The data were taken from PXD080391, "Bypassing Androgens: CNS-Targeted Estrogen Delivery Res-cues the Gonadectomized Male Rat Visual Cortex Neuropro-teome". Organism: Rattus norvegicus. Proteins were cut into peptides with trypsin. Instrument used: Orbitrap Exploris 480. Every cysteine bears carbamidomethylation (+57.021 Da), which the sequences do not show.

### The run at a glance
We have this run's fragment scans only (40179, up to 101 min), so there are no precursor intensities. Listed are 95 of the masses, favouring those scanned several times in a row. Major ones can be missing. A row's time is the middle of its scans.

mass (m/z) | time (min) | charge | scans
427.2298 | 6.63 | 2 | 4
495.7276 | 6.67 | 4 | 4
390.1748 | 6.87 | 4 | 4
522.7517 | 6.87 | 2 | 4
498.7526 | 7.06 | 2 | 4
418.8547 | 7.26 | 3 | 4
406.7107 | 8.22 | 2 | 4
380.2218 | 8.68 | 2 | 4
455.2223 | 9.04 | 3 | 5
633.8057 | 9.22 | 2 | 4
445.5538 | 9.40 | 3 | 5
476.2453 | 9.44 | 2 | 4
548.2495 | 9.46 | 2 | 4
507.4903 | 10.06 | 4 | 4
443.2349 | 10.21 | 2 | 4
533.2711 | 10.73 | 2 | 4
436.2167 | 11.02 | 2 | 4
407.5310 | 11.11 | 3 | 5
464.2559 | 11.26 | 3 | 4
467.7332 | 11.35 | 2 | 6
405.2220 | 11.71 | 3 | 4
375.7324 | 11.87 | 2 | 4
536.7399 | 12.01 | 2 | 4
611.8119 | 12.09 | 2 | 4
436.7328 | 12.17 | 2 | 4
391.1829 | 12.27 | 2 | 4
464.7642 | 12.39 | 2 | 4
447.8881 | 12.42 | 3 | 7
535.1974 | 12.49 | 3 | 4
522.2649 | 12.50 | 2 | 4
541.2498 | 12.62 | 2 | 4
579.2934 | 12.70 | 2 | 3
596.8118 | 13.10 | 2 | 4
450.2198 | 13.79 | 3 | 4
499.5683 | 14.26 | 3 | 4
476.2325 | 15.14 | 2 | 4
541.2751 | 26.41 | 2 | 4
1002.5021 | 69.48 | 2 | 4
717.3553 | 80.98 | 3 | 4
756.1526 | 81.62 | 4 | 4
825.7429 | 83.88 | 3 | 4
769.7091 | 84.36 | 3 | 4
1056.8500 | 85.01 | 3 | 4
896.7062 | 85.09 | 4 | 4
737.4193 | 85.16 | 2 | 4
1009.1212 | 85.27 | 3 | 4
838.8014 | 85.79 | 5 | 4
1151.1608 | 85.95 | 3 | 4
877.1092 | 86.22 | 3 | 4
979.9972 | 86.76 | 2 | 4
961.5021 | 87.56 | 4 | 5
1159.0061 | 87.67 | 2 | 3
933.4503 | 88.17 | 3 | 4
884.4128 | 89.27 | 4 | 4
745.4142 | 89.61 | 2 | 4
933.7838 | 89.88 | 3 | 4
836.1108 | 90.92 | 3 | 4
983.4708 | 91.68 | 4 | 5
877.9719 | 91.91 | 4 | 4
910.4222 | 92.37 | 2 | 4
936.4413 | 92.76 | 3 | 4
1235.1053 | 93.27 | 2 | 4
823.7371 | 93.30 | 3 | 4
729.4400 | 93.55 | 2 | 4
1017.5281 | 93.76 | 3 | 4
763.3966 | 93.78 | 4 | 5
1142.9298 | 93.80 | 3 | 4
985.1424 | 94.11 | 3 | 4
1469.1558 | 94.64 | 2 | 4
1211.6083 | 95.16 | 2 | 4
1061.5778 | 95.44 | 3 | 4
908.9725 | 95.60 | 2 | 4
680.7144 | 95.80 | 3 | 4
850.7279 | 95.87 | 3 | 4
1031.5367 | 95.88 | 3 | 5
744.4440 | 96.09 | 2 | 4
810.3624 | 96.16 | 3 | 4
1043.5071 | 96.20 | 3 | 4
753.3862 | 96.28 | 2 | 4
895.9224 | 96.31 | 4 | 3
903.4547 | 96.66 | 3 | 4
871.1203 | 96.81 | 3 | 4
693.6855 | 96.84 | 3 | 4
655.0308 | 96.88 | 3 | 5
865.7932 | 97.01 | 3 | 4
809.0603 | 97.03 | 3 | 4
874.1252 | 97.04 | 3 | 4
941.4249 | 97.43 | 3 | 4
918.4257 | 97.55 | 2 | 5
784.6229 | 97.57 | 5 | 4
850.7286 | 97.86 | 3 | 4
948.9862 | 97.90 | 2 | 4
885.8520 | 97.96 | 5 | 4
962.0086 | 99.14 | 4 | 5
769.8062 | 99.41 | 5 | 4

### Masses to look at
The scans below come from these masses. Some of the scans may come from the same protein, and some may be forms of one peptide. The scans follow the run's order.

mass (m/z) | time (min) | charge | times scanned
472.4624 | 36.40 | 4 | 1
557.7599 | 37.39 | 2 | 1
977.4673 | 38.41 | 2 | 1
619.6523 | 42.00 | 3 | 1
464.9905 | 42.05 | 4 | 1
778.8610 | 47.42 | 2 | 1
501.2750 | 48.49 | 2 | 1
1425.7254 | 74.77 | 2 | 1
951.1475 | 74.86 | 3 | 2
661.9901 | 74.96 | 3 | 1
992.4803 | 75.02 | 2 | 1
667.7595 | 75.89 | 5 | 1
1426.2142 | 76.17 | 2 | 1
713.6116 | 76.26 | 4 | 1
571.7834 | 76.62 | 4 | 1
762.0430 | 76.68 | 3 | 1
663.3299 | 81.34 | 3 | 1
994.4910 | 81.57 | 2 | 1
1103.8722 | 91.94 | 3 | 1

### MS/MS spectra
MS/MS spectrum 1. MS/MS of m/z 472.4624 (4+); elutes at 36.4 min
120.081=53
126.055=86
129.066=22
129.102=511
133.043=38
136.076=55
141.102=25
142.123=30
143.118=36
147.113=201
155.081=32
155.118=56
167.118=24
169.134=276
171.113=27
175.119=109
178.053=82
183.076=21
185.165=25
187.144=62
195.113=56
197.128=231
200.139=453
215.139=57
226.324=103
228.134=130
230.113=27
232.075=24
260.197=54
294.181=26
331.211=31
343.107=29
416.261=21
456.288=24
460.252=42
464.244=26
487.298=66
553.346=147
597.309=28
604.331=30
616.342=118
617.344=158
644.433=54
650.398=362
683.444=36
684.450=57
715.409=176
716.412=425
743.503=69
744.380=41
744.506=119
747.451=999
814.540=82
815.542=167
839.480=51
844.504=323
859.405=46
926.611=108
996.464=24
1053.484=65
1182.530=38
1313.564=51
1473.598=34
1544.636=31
Peak annotations:
  175.119 y1 +R
  331.211 y3 +GV
  460.252 y4 +E
  597.309 y5 +H
  744.380 y6 +F
  859.405 y7 +D
  996.464 y8 +H
  1053.484 y9 +G
  1182.530 y10 +E
  1313.564 y11 +M
  1473.598 y12 +C
  1544.636 y13 +A
  215.139 b2 +LT
  197.128 b2-H2O
  187.144 a2
  120.081 imm F
  133.043 imm C(cam)
Match: LTQACMEGHDFHEGVR, probability 90%
From: 3-hydroxyisobutyryl-CoA hydrolase, mitochondrial (Hibch, Q5XIE6)
Likely also present: KAVGITLIK, charge 2, m/z 471.82; its peaks: y1 147.113, b2 200.139, y2 260.197, y6 644.433, b7 683.444, y7 743.503, y8 814.540

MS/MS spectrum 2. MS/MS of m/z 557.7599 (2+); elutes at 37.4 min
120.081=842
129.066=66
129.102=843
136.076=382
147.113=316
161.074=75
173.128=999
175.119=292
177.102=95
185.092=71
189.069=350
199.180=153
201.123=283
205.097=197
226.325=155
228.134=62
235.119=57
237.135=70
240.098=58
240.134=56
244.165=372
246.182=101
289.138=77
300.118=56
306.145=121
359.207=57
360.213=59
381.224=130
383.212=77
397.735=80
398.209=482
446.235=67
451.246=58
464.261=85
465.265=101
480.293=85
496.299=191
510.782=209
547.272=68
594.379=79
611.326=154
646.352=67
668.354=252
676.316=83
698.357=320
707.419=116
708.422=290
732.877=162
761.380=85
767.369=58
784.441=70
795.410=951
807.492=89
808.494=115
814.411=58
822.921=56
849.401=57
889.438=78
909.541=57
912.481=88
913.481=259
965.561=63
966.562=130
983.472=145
Peak annotations:
  175.119 y1 +R
  383.212 y3 +AH
  496.299 y4 +L
  611.326 y5 +D
  698.357 y6 +S
  795.410 y7 +P
  398.209 y7++
  983.472 y9 +GM
  189.069 b2 +MG
  161.074 a2
  300.118 internal-PSD
Match: MGMPSDLAHR, probability 99%
From: Pyrroline-5-carboxylate reductase 3 (Pycr3, A0A8I5Y6S6)
Likely also present: LLQDSLGGNAK, charge 2, m/z 558.31; its peaks: y1 147.113, y5 446.235, y7 646.352, y8 761.380, y9 889.438

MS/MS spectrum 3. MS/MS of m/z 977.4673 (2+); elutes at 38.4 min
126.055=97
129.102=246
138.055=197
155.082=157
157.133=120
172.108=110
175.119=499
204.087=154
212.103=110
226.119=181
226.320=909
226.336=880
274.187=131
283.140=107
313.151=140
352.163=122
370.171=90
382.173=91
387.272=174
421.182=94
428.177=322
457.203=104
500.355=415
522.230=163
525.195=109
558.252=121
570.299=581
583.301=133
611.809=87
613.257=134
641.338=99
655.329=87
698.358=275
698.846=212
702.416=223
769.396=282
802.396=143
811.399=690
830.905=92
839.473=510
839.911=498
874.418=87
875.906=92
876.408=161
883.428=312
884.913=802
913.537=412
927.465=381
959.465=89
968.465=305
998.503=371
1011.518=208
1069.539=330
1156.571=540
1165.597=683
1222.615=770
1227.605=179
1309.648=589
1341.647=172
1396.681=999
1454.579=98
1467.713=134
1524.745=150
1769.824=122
Peak annotations:
  175.119 y1 +R
  274.187 y2 +V
  387.272 y3 +I
  500.355 y4 +L
  702.416 y6 +SD
  839.473 y7 +H
  1011.518 y9 +GD
  1165.597 y11 +PG
  583.301 y11++
  1222.615 y12 +G
  611.809 y12++
  1309.648 y13 +S
  655.329 y13++
  1396.681 y14 +S
  698.846 y14++
  1467.713 y15 +A
  1524.745 y16 +G
  811.399 y17++ +P
  839.911 y18++ +G
  883.428 y19++ +S
  558.252 b7
  1454.579 b17
  802.396 y17-H2O++
  830.905 y18-H2O++
  874.418 y19-H2O++
  968.465 p-H2O++
  155.082 internal-GP
  212.103 internal-GPG
  226.119 internal-PGA
  283.140 internal-GPGA
  313.151 internal-PGAS
  457.203 internal-PGASSG
Match: TSSGPGASSGPGGDHSDLIVR, probability 99%
From: a variant or close relative of Pyrroline-5-carboxylate reductase 3 (Pycr3, A0A8I5Y6S6)

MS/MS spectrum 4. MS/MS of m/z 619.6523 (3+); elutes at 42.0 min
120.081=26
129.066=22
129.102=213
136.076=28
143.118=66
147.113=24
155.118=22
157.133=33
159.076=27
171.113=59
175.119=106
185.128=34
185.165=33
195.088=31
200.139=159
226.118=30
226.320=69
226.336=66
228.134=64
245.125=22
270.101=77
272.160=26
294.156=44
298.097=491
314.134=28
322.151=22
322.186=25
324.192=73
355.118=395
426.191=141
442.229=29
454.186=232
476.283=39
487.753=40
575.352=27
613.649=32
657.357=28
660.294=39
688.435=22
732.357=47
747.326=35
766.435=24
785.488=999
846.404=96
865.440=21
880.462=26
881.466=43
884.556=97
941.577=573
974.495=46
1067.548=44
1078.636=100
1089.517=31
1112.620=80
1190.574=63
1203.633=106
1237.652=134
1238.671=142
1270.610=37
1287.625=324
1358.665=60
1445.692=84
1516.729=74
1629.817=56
Peak annotations:
  175.119 y1 +R
  322.186 y2 +F
  732.357 y5 +LCH
  846.404 y6 +N
  974.495 y7 +K
  487.753 y7++
  1089.517 y8 +D
  1190.574 y9 +T
  1287.625 y10 +P
  1358.665 y11 +A
  1445.692 y12 +S
  1516.729 y13 +A
  1629.817 y14 +L
  228.134 b2 +QV
  1238.671 b12
  1270.610 y10-NH3
  324.192 b3-NH3
  865.440 b9-H2O
  200.139 a2
  613.649 p-H2O+++
  272.160 internal-LAS
  314.134 internal-PTD
  442.229 internal-PTDK
  120.081 imm F
Match: QVLASAPTDKNLCHFR, probability 99%
From: Pyrroline-5-carboxylate reductase 3 (Pycr3, A0A8I5Y6S6)
Likely also present: CHGVPLVTISR, charge 2, m/z 619.84; its peaks: b2 298.097, b3 355.118, b4 454.186, y4 476.283, y5 575.352, y6 688.435, y7 785.488, y8 884.556, y9 941.577, y10 1078.636

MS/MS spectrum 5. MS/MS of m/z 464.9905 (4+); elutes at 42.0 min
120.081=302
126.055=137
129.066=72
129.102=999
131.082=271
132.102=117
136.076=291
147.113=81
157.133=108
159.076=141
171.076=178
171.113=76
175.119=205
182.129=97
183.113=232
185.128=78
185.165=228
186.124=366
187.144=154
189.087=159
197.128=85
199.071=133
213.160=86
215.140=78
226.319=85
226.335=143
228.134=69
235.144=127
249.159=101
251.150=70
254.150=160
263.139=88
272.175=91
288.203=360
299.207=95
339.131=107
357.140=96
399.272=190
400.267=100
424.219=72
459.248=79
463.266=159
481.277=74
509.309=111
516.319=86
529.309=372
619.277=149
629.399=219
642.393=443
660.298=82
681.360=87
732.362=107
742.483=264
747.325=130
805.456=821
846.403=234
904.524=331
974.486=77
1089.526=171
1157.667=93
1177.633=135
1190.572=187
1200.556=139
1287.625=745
The same neutral mass as scan 4, at another charge and at about the same time. Shared peaks include that scan's b2, y1, y5, y6, y8, y9 and y10.
Peak annotations:
  175.119 y1 +R
  459.248 y3 +HF
  619.277 y4 +C
  732.362 y5 +L
  846.403 y6 +N
  1089.526 y8 +DK
  1190.572 y9 +T
  1287.625 y10 +P
  228.134 b2 +QV
  481.277 b5-H2O
  120.081 imm F
Match: QVLASAPTDKNLCHFR, probability 99%
From: Pyrroline-5-carboxylate reductase 3 (Pycr3, A0A8I5Y6S6)
Likely also present: ESGTLVYIEKPR, charge 3, m/z 464.59; its peaks: y3 400.267, y4 529.309, y5 642.393, y6 805.456, y7 904.524

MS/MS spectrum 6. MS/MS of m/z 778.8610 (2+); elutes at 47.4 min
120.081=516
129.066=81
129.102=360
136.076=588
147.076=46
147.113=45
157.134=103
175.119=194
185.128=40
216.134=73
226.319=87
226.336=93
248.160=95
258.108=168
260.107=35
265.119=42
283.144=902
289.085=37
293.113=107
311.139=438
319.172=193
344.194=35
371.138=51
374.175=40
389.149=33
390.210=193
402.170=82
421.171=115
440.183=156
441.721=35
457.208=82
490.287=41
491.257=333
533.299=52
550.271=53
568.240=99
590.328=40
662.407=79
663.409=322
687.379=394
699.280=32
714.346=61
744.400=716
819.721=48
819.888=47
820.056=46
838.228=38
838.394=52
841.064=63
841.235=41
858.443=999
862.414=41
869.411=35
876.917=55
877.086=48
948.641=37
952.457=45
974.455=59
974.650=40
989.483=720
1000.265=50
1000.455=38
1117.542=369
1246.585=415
Peak annotations:
  175.119 y1 +R
  319.172 y3 +GS
  390.210 y4 +A
  491.257 y5 +T
  590.328 y6 +V
  687.379 y7 +P
  344.194 y7++
  744.400 y8 +G
  858.443 y9 +N
  989.483 y10 +M
  1117.542 y11 +Q
  1246.585 y12 +E
  311.139 b2 +FY
  440.183 b3 +E
  568.240 b4 +Q
  699.280 b5 +M
  550.271 y11-H2O++
  283.144 a2
  129.066 internal-AG
  258.108 internal-EQ
  260.107 internal-QM
  265.119 internal-YE-CO
  293.113 internal-YE
  371.138 internal-EQM-H2O
  389.149 internal-EQM
  421.171 internal-YEQ
  120.081 imm F
  136.076 imm Y
Match: FYEQMNGPVTAGSR, probability 99%
From: Pyrroline-5-carboxylate reductase 3 (Pycr3, A0A8I5Y6S6)

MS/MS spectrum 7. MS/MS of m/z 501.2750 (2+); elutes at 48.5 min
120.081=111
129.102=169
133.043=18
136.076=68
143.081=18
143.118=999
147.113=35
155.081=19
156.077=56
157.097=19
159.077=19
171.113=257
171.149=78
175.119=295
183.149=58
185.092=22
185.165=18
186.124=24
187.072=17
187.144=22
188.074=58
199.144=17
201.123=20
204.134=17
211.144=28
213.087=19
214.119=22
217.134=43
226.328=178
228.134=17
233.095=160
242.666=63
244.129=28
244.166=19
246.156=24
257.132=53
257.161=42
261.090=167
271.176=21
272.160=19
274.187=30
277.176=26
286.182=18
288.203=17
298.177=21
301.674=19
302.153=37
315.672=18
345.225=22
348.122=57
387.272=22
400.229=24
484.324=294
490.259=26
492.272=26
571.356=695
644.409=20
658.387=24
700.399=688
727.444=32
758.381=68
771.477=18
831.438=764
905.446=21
Peak annotations:
  175.119 y1 +R
  274.187 y2 +V
  387.272 y3 +I
  484.324 y4 +P
  242.666 y4++
  571.356 y5 +S
  286.182 y5++
  700.399 y6 +E
  831.438 y7 +M
  171.113 b2 +GI
  302.153 b3 +M
  257.161 y2-NH3
  277.176 y5-H2O++
  143.118 a2
  492.272 p-H2O++
  157.097 internal-SP-CO
  183.149 internal-PI-CO
  185.092 internal-SP
  211.144 internal-PI
  233.095 internal-ME-CO
  261.090 internal-ME
  298.177 internal-SPI
  348.122 internal-MES
Match: GIMESPIVR, probability 99%
From: MAGUK p55 subfamily member 2 (Mpp2, D3ZAA9)

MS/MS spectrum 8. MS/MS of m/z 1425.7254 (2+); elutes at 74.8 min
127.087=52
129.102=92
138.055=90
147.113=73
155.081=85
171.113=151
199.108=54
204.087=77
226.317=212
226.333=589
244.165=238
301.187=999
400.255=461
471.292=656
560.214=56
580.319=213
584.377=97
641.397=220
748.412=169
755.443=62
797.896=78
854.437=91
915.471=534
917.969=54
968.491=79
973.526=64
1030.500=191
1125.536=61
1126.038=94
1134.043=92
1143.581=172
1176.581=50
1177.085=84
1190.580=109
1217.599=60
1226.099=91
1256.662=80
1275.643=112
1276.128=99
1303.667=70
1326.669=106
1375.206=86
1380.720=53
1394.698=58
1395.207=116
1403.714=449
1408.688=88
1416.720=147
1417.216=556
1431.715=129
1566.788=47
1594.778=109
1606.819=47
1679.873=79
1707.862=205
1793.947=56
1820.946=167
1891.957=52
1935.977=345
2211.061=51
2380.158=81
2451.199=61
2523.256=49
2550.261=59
Peak annotations:
  147.113 y1 +K
  244.165 y2 +P
  301.187 y3 +G
  400.255 y4 +V
  471.292 y5 +A
  584.377 y6 +I
  641.397 y7 +G
  755.443 y8 +N
  915.471 y9 +C
  1030.500 y10 +D
  1143.581 y11 +L
  1256.662 y12 +I
  1326.669 y24++
  1375.206 y25++ +P
  199.108 b2 +TP
  580.319 b5 +PQR
  748.412 b7 +PA
  973.526 b9 +PQ
  1190.580 b11 +GC
  1303.667 b12 +L
  1431.715 b13 +Q
  1594.778 b14 +Y
  797.896 b14++
  1707.862 b15 +I
  854.437 b15++
  1820.946 b16 +L
  1935.977 b17 +D
  968.491 b17++
  1134.043 b20++ +CNG
  2380.158 b21 +I
  2451.199 b22 +A
  1226.099 b22++
  2550.261 b23 +V
  1275.643 b23++
  129.102 y1-H2O
  1125.536 b20-NH3++
  171.113 a2
  1403.714 a13
  1566.788 a14
  1679.873 a15
  1416.720 p-H2O++
  1417.216 p-NH3++
  127.087 internal-GP-CO
  155.081 internal-GP
  1126.038 b20-NH3++ isotope
Match: TPPQRPAPQGCLQYILDCNGIAVGPK, probability 99%
From: Synapsin-2 (Syn2, A6IKY0)

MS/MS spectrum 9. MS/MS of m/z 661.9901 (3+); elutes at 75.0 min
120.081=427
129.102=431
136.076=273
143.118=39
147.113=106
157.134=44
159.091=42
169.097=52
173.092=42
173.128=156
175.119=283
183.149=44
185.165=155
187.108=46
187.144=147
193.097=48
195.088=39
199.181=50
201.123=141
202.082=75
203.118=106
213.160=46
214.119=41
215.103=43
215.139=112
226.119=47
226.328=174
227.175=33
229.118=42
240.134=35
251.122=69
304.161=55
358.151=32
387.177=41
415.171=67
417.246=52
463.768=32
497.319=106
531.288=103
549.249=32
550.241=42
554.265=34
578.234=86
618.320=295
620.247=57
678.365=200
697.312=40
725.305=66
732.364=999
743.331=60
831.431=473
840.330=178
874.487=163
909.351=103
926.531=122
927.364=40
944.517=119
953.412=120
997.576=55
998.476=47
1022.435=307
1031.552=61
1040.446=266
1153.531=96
Peak annotations:
  175.119 y1 +R
  304.161 y2 +E
  417.246 y3 +L
  531.288 y4 +N
  618.320 y5 +S
  732.364 y6 +N
  831.431 y7 +V
  944.517 y8 +L
  1031.552 y9 +S
  415.171 b4
  578.234 b5 +Y
  725.305 b6 +F
  840.330 b7 +D
  953.412 b8 +L
  1040.446 b9 +S
  1153.531 b10 +L
  1022.435 b9-H2O
  193.097 a2
  387.177 a4
  550.241 a5
  697.312 a6
  173.128 internal-LS-CO
  185.165 internal-LV-CO
  195.088 internal-GH
  201.123 internal-LS
  202.082 internal-NS
  213.160 internal-LV
  214.119 internal-VN
  229.118 internal-DL
  358.151 internal-YGH
  120.081 imm F
  136.076 imm Y
Match: GYGHYFDLSLVNSNLER, probability 99%
From: MAGUK p55 subfamily member 2 (Mpp2, D3ZAA9)

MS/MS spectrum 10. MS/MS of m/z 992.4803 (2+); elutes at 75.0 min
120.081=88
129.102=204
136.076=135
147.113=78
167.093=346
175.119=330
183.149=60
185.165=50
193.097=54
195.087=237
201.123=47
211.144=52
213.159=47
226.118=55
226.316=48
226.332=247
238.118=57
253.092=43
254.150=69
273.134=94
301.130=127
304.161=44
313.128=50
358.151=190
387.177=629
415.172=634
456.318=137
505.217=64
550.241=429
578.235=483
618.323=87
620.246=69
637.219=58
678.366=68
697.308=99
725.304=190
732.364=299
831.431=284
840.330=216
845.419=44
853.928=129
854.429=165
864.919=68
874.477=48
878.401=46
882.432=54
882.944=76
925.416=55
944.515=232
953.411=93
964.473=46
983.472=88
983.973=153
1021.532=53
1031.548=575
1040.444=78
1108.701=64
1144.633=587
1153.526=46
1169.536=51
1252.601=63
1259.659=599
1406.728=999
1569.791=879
Same neutral mass as scan 9, at another charge and at about the same time. Shared peaks include scan 9's b10, y1, y2, y5, y6, y7, y8 and y9.
Peak annotations:
  175.119 y1 +R
  304.161 y2 +E
  618.323 y5 +SNL
  732.364 y6 +N
  831.431 y7 +V
  944.515 y8 +L
  1031.548 y9 +S
  1144.633 y10 +L
  1259.659 y11 +D
  1406.728 y12 +F
  1569.791 y13 +Y
  853.928 y14++ +H
  882.432 y15++ +G
  415.172 b4
  578.235 b5 +Y
  725.304 b6 +F
  840.330 b7 +D
  953.411 b8 +L
  1040.444 b9 +S
  1153.526 b10 +L
  1252.601 b11 +V
  845.419 y14-NH3++
  193.097 a2
  387.177 a4
  550.241 a5
  697.308 a6
  925.416 a8
  983.472 p-H2O++
  983.973 p-NH3++
  167.093 internal-GH-CO
  185.165 internal-LV-CO
  195.087 internal-GH
  201.123 internal-LS
  213.159 internal-LV
  273.134 internal-HY-CO
  301.130 internal-HY
  358.151 internal-YGH
  505.217 internal-GHYF
  120.081 imm F
  136.076 imm Y
  854.429 y14++ isotope
Match: GYGHYFDLSLVNSNLER, probability 99%
From: MAGUK p55 subfamily member 2 (Mpp2, D3ZAA9)

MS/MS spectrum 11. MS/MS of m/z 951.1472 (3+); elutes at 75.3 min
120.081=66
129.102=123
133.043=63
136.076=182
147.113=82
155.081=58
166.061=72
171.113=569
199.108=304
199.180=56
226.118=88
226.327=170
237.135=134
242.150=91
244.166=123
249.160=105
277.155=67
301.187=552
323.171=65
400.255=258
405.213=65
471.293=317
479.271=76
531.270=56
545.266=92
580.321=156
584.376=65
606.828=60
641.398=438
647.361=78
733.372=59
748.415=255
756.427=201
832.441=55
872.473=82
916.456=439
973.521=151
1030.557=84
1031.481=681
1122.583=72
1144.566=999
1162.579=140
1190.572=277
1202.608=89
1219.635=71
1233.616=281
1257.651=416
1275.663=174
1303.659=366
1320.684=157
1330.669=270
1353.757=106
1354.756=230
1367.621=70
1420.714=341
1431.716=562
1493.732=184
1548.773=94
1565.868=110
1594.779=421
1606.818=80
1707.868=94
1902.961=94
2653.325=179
Compared with scan 8, the neutral mass is about 0.98 Da heavier. Shared peaks include scan 8's b15, y1, y2, y3, y4, y5, y6 and y7. Moved by the same mass: scan 8's y8 to 756.427, y9 to 916.456, y10 to 1031.481, y11 to 1144.566, y12 to 1257.651.
Peak annotations:
  147.113 y1 +K
  244.166 y2 +P
  301.187 y3 +G
  400.255 y4 +V
  471.293 y5 +A
  584.376 y6 +I
  641.398 y7 +G
  756.427 y8 +N[+0.9840]
  916.456 y9 +C
  1031.481 y10 +D
  1144.566 y11 +L
  1257.651 y12 +I
  1420.714 y13 +Y
  1548.773 y14 +Q
  2653.325 y24
  199.108 b2 +TP
  580.321 b5 +PQR
  748.415 b7 +PA
  973.521 b9 +PQ
  1190.572 b11 +GC
  1303.659 b12 +L
  1431.716 b13 +Q
  1594.779 b14 +Y
  1707.868 b15 +I
  129.102 y1-H2O
  171.113 a2
  1162.579 a11
  1275.663 a12
  155.081 internal-GP
  226.118 internal-PQ
  242.150 internal-LQ
  249.160 internal-YI-CO
  277.155 internal-YI
  323.171 internal-PPQ
  405.213 internal-LQY
  479.271 internal-PPQR
  647.361 internal-PPQRPA
  133.043 imm C(cam)
  136.076 imm Y
Match: TPPQRPAPQGCLQYILDCN[+0.9840]GIAVGPK, probability 99%
From: Synapsin-2 (Syn2, A6IKY0)

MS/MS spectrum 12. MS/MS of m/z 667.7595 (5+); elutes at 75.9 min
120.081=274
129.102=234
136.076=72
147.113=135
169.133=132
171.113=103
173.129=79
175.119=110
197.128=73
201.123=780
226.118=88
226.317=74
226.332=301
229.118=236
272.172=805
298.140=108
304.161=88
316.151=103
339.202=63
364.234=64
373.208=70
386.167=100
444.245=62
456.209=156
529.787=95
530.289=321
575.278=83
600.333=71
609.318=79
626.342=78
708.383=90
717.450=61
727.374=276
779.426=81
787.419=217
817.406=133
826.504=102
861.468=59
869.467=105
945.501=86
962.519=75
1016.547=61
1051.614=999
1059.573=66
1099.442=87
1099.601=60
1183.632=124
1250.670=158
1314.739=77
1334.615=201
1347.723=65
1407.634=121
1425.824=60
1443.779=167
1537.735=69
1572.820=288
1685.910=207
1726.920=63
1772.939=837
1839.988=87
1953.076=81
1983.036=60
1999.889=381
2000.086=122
Peak annotations:
  175.119 y1 +R
  272.172 y2 +P
  727.374 y7
  364.234 b3 +ILH
  609.318 b6 +GGM
  708.383 b7 +V
  779.426 b8 +A
  1726.920 b17
  1839.988 b18 +I
  1953.076 b19 +I
Match: ILHGGMVAQQGLLHVGDIIKEVNGQPVGSDPR, probability 90%
From: MAGUK p55 subfamily member 2 (Mpp2, D3ZAA9)
Likely also present: DLSLEEIQKKLEAAEER, charge 3, m/z 667.69; its peaks: b2 229.118, y2 304.161, b3 316.151, y5 575.278, y7 817.406, y8 945.501, y11 1314.739, y12 1443.779, y13 1572.820, y14 1685.910, y15 1772.939

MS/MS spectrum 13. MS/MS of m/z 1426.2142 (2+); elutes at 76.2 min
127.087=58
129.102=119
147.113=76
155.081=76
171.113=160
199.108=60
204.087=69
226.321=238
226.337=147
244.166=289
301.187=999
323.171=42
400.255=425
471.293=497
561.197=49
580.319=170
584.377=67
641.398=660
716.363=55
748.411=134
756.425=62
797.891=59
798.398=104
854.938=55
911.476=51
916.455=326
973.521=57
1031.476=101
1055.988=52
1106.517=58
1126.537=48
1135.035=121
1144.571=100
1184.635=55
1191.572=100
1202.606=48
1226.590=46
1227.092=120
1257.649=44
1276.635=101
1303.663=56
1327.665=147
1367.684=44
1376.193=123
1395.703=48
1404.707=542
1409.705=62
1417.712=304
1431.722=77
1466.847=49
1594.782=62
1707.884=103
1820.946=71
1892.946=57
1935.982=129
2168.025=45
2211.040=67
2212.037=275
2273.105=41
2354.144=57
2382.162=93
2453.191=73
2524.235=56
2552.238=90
The same neutral mass as scan 11, at another charge. Shared peaks include scan 11's y5, y6, y7, y8, y9, y10, y11 and y12.
Peak annotations:
  147.113 y1 +K
  244.166 y2 +P
  301.187 y3 +G
  400.255 y4 +V
  471.293 y5 +A
  584.377 y6 +I
  641.398 y7 +G
  756.425 y8 +N[+0.9840]
  916.455 y9 +C
  1031.476 y10 +D
  1144.571 y11 +L
  1257.649 y12 +I
  199.108 b2 +TP
  580.319 b5 +PQR
  748.411 b7 +PA
  973.521 b9 +PQ
  1303.663 b12 +GCL
  1431.722 b13 +Q
  716.363 b13++
  1594.782 b14 +Y
  797.891 b14++
  1820.946 b16 +IL
  1935.982 b17 +D
  2211.040 b19 +CN[+0.9840]
  1226.590 b22++ +GIA
  129.102 y1-H2O
  171.113 a2
  1417.712 p-NH3++
  127.087 internal-GP-CO
  155.081 internal-GP
  323.171 internal-PPQ
  798.398 b14++ isotope
  1227.092 b22++ isotope
Match: TPPQRPAPQGCLQYILDCN[+0.9840]GIAVGPK, probability 99%
From: Synapsin-2 (Syn2, A6IKY0)

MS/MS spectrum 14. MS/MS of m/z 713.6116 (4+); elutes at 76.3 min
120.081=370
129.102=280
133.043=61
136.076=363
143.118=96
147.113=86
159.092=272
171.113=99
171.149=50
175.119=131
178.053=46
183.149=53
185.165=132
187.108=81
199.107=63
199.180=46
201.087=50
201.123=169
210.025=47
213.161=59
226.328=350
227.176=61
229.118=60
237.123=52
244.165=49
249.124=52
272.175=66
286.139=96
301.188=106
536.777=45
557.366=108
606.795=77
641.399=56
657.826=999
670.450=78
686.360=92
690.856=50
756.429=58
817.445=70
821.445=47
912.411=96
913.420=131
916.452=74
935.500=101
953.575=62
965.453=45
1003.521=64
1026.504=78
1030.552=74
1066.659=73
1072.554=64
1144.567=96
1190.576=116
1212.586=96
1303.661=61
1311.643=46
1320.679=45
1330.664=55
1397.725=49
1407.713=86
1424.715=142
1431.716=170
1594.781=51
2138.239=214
Same neutral mass as scan 11, in a different charge state. Recurring here: that scan's b14, y1, y2, y3, y7, y8, y9 and y11.
Peak annotations:
  147.113 y1 +K
  244.165 y2 +P
  301.188 y3 +G
  641.399 y7
  756.429 y8 +N[+0.9840]
  916.452 y9 +C
  1144.567 y11 +LD
  199.107 b2 +TP
  1030.552 b10
  1190.576 b11 +C
  1303.661 b12 +L
  1431.716 b13 +Q
  1594.781 b14 +Y
  129.102 y1-H2O
  171.113 a2
  286.139 internal-N[+0.9840]GI
  133.043 imm C(cam)
  136.076 imm Y
Match: TPPQRPAPQGCLQYILDCN[+0.9840]GIAVGPK, probability 98%
From: Synapsin-2 (Syn2, A6IKY0)

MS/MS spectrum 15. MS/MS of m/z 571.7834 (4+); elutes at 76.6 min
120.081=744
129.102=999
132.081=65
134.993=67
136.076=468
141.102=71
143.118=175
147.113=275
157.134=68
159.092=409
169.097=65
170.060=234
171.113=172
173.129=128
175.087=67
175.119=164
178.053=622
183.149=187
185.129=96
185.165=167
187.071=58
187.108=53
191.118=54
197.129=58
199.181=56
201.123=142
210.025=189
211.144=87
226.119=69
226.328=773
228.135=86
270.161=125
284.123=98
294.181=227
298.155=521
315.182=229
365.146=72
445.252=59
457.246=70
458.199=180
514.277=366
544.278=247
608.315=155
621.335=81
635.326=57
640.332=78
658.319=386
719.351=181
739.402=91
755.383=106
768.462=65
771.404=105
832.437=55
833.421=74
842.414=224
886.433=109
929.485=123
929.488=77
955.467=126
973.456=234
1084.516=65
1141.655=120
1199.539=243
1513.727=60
Peak annotations:
  147.113 y1 +K
  294.181 y2 +F
  457.246 y3 +Y
  544.278 y4 +S
  658.319 y5 +N
  771.404 y6 +L
  886.433 y7 +D
  315.182 b2 +WK
  635.326 b11++
  1513.727 b13 +ED
  129.102 y1-H2O
  298.155 b2-NH3
  284.123 internal-PAD
  365.146 internal-NSY
  640.332 internal-PADLKD
  120.081 imm F
  136.076 imm Y
  159.092 imm W
Match: WKPADLKDVTDEDLNSYFK, probability 99%
From: 3-hydroxyisobutyryl-CoA hydrolase, mitochondrial (Hibch, Q5XIE6)

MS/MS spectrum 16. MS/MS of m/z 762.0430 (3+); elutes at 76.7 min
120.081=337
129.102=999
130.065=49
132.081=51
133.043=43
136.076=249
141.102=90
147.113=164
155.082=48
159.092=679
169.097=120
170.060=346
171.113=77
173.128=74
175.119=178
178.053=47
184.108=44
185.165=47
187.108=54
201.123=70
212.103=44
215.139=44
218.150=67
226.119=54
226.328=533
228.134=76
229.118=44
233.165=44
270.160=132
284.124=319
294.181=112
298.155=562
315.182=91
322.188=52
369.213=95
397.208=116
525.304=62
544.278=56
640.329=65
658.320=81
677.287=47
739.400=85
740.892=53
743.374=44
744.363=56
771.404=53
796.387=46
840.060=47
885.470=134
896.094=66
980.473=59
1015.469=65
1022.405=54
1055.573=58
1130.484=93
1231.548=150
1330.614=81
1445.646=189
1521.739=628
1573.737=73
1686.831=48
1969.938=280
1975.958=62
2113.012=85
Same neutral mass as scan 15, in a different charge state and at about the same time. The peaks in common include that scan's b2, y1, y2, y4, y5 and y6.
Peak annotations:
  147.113 y1 +K
  294.181 y2 +F
  544.278 y4 +SY
  658.320 y5 +N
  771.404 y6 +L
  1015.469 y8 +ED
  1231.548 y10 +TD
  1330.614 y11 +V
  1445.646 y12 +D
  1573.737 y13 +K
  1686.831 y14 +L
  1969.938 y17 +PAD
  315.182 b2 +WK
  129.102 y1-H2O
  298.155 b2-NH3
  284.124 internal-PAD
  397.208 internal-PADL
  525.304 internal-PADLK
  640.329 internal-PADLKD
  120.081 imm F
  136.076 imm Y
  159.092 imm W
Match: WKPADLKDVTDEDLNSYFK, probability 99%
From: 3-hydroxyisobutyryl-CoA hydrolase, mitochondrial (Hibch, Q5XIE6)

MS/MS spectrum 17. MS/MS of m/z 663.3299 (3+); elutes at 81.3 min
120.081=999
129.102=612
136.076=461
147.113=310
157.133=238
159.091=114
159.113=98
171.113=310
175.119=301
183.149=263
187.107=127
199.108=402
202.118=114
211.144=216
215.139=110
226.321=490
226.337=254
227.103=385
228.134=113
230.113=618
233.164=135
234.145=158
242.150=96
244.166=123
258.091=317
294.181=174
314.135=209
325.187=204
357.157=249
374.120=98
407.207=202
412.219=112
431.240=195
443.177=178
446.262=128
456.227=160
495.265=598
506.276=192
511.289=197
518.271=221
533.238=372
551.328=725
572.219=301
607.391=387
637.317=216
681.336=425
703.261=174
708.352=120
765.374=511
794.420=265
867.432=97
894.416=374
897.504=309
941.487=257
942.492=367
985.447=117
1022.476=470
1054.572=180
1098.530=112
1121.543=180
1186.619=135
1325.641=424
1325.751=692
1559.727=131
Peak annotations:
  175.119 y1 +R
  407.207 y3 +MT
  506.276 y4 +V
  637.317 y5 +M
  708.352 y6 +A
  765.374 y7 +G
  894.416 y8 +E
  1022.476 y9 +Q
  1121.543 y10 +V
  187.107 b2 +VS
  511.289 b5 +PNL
  867.432 b8 +PCV
  159.113 a2
Match: VSPNLPCVVQEGAMVMTR, probability 99%
From: Pyrroline-5-carboxylate reductase 3 (Pycr3, A0A8I5Y6S6)
Likely also present: TQPTDEEMLFIYSHFK, charge 3, m/z 662.65; its peaks: y1 147.113, b2 230.113, y2 294.181, y3 431.240, y4 518.271, y5 681.336, y6 794.420, y7 941.487, y8 1054.572

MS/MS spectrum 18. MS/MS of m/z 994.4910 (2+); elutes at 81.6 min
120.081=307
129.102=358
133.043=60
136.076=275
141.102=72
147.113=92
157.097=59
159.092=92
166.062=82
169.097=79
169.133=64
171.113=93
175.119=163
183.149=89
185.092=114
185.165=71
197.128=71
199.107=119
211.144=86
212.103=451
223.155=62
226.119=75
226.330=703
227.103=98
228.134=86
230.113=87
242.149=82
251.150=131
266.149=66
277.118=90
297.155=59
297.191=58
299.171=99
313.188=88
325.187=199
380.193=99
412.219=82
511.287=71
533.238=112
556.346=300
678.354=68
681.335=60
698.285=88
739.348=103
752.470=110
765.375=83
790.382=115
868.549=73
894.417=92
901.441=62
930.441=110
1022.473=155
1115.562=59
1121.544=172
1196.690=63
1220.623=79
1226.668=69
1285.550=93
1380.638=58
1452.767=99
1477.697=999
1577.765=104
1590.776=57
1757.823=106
The same neutral mass as scan 17, at another charge and at about the same time. Shared peaks include scan 17's b5, y1, y7, y8, y9 and y10.
Peak annotations:
  175.119 y1 +R
  765.375 y7
  894.417 y8 +E
  1022.473 y9 +Q
  1121.544 y10 +V
  1220.623 y11 +V
  1380.638 y12 +C
  1477.697 y13 +P
  739.348 y13++
  1590.776 y14 +L
  901.441 y16++ +PN
  511.287 b5
  169.097 b2-H2O
  266.149 b3-H2O
  380.193 b4-H2O
  325.187 internal-PNL
  412.219 internal-SPNL
  681.335 internal-PNLPCV
  133.043 imm C(cam)
Match: VSPNLPCVVQEGAMVMTR, probability 99%
From: Pyrroline-5-carboxylate reductase 3 (Pycr3, A0A8I5Y6S6)
Likely also present: AIGAVPLIQGEYMIPCEK, charge 2, m/z 995.01; its peaks: y1 147.113, b3 242.149, b4 313.188, y4 533.238, y13 1577.765

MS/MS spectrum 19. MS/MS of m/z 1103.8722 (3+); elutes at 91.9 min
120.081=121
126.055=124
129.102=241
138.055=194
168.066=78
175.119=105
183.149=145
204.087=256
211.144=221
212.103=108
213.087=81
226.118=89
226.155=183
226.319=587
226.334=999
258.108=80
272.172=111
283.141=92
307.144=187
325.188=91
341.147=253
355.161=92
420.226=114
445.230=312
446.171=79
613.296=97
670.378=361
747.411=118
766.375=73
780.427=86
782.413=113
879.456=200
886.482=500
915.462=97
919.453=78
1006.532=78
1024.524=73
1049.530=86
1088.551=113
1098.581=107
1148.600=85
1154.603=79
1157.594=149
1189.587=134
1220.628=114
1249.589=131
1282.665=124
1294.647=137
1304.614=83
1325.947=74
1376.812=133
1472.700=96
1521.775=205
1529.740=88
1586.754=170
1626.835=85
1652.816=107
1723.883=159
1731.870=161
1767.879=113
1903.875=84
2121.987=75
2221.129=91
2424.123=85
Peak annotations:
  307.144 y2 +CK
  420.226 y3 +I
  886.482 y7
  1088.551 y9 +SD
  1189.587 y10 +T
  1304.614 y11 +D
  1472.700 y13 +PA
  1529.740 y14 +G
  1586.754 y15 +G
  446.171 b4
  915.462 b8
  1157.594 b10 +IE
  1294.647 b11 +H
  1521.775 b13 +LN
  1652.816 b14 +M
  919.453 b17++ +AGG
  2424.123 b23
  129.102 y1-H2O
  212.103 internal-GGP
  226.118 internal-GPA
  283.141 internal-AGGP
  341.147 internal-GPAD
Match: MAQDLKDIIEHLNMAGGPADTSDPLQQICK, probability 99%
From: Nuclear pore glycoprotein p62 (Nup62, P17955)

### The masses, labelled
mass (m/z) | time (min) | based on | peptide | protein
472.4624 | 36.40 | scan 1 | LTQACMEGHDFHEGVR | Hibch
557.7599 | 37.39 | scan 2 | MGMPSDLAHR | Pycr3
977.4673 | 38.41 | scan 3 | TSSGPGASSGPGGDHSDLIVR | a variant or close relative of Pycr3
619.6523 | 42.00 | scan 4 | QVLASAPTDKNLCHFR | Pycr3
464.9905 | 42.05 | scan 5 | QVLASAPTDKNLCHFR | Pycr3
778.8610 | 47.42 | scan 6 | FYEQMNGPVTAGSR | Pycr3
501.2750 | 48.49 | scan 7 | GIMESPIVR | Mpp2
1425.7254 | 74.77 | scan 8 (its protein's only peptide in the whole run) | TPPQRPAPQGCLQYILDCNGIAVGPK | Syn2 (rests on one peptide)
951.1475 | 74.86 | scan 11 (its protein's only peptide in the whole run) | TPPQRPAPQGCLQYILDCN[+0.9840]GIAVGPK | Syn2 (rests on one peptide)
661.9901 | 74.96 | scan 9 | GYGHYFDLSLVNSNLER | Mpp2
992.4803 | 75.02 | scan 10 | GYGHYFDLSLVNSNLER | Mpp2
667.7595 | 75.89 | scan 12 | ILHGGMVAQQGLLHVGDIIKEVNGQPVGSDPR | Mpp2
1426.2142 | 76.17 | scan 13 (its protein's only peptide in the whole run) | TPPQRPAPQGCLQYILDCN[+0.9840]GIAVGPK | Syn2 (rests on one peptide)
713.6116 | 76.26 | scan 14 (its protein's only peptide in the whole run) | TPPQRPAPQGCLQYILDCN[+0.9840]GIAVGPK | Syn2 (rests on one peptide)
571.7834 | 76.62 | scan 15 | WKPADLKDVTDEDLNSYFK | Hibch
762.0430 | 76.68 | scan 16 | WKPADLKDVTDEDLNSYFK | Hibch
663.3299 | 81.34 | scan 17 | VSPNLPCVVQEGAMVMTR | Pycr3
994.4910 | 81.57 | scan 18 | VSPNLPCVVQEGAMVMTR | Pycr3
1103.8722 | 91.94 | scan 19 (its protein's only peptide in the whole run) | MAQDLKDIIEHLNMAGGPADTSDPLQQICK | Nup62 (rests on one peptide)

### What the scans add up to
- Scans 1, 15 and 16: 2 peptides of 3-hydroxyisobutyryl-CoA hydrolase, mitochondrial (Hibch, Q5XIE6). These scans cover residues 331-346 and 358-376 of its 385 residues.
- Scans 2, 3, 4, 5, 6, 17 and 18: 5 peptides of Pyrroline-5-carboxylate reductase 3 (Pycr3, A0A8I5Y6S6) or of its close relatives.
- Scans 7, 9, 10 and 12: 3 peptides of MAGUK p55 subfamily member 2 (Mpp2, D3ZAA9). These scans cover residues 38-46, 167-198 and 511-527 of its 552 residues.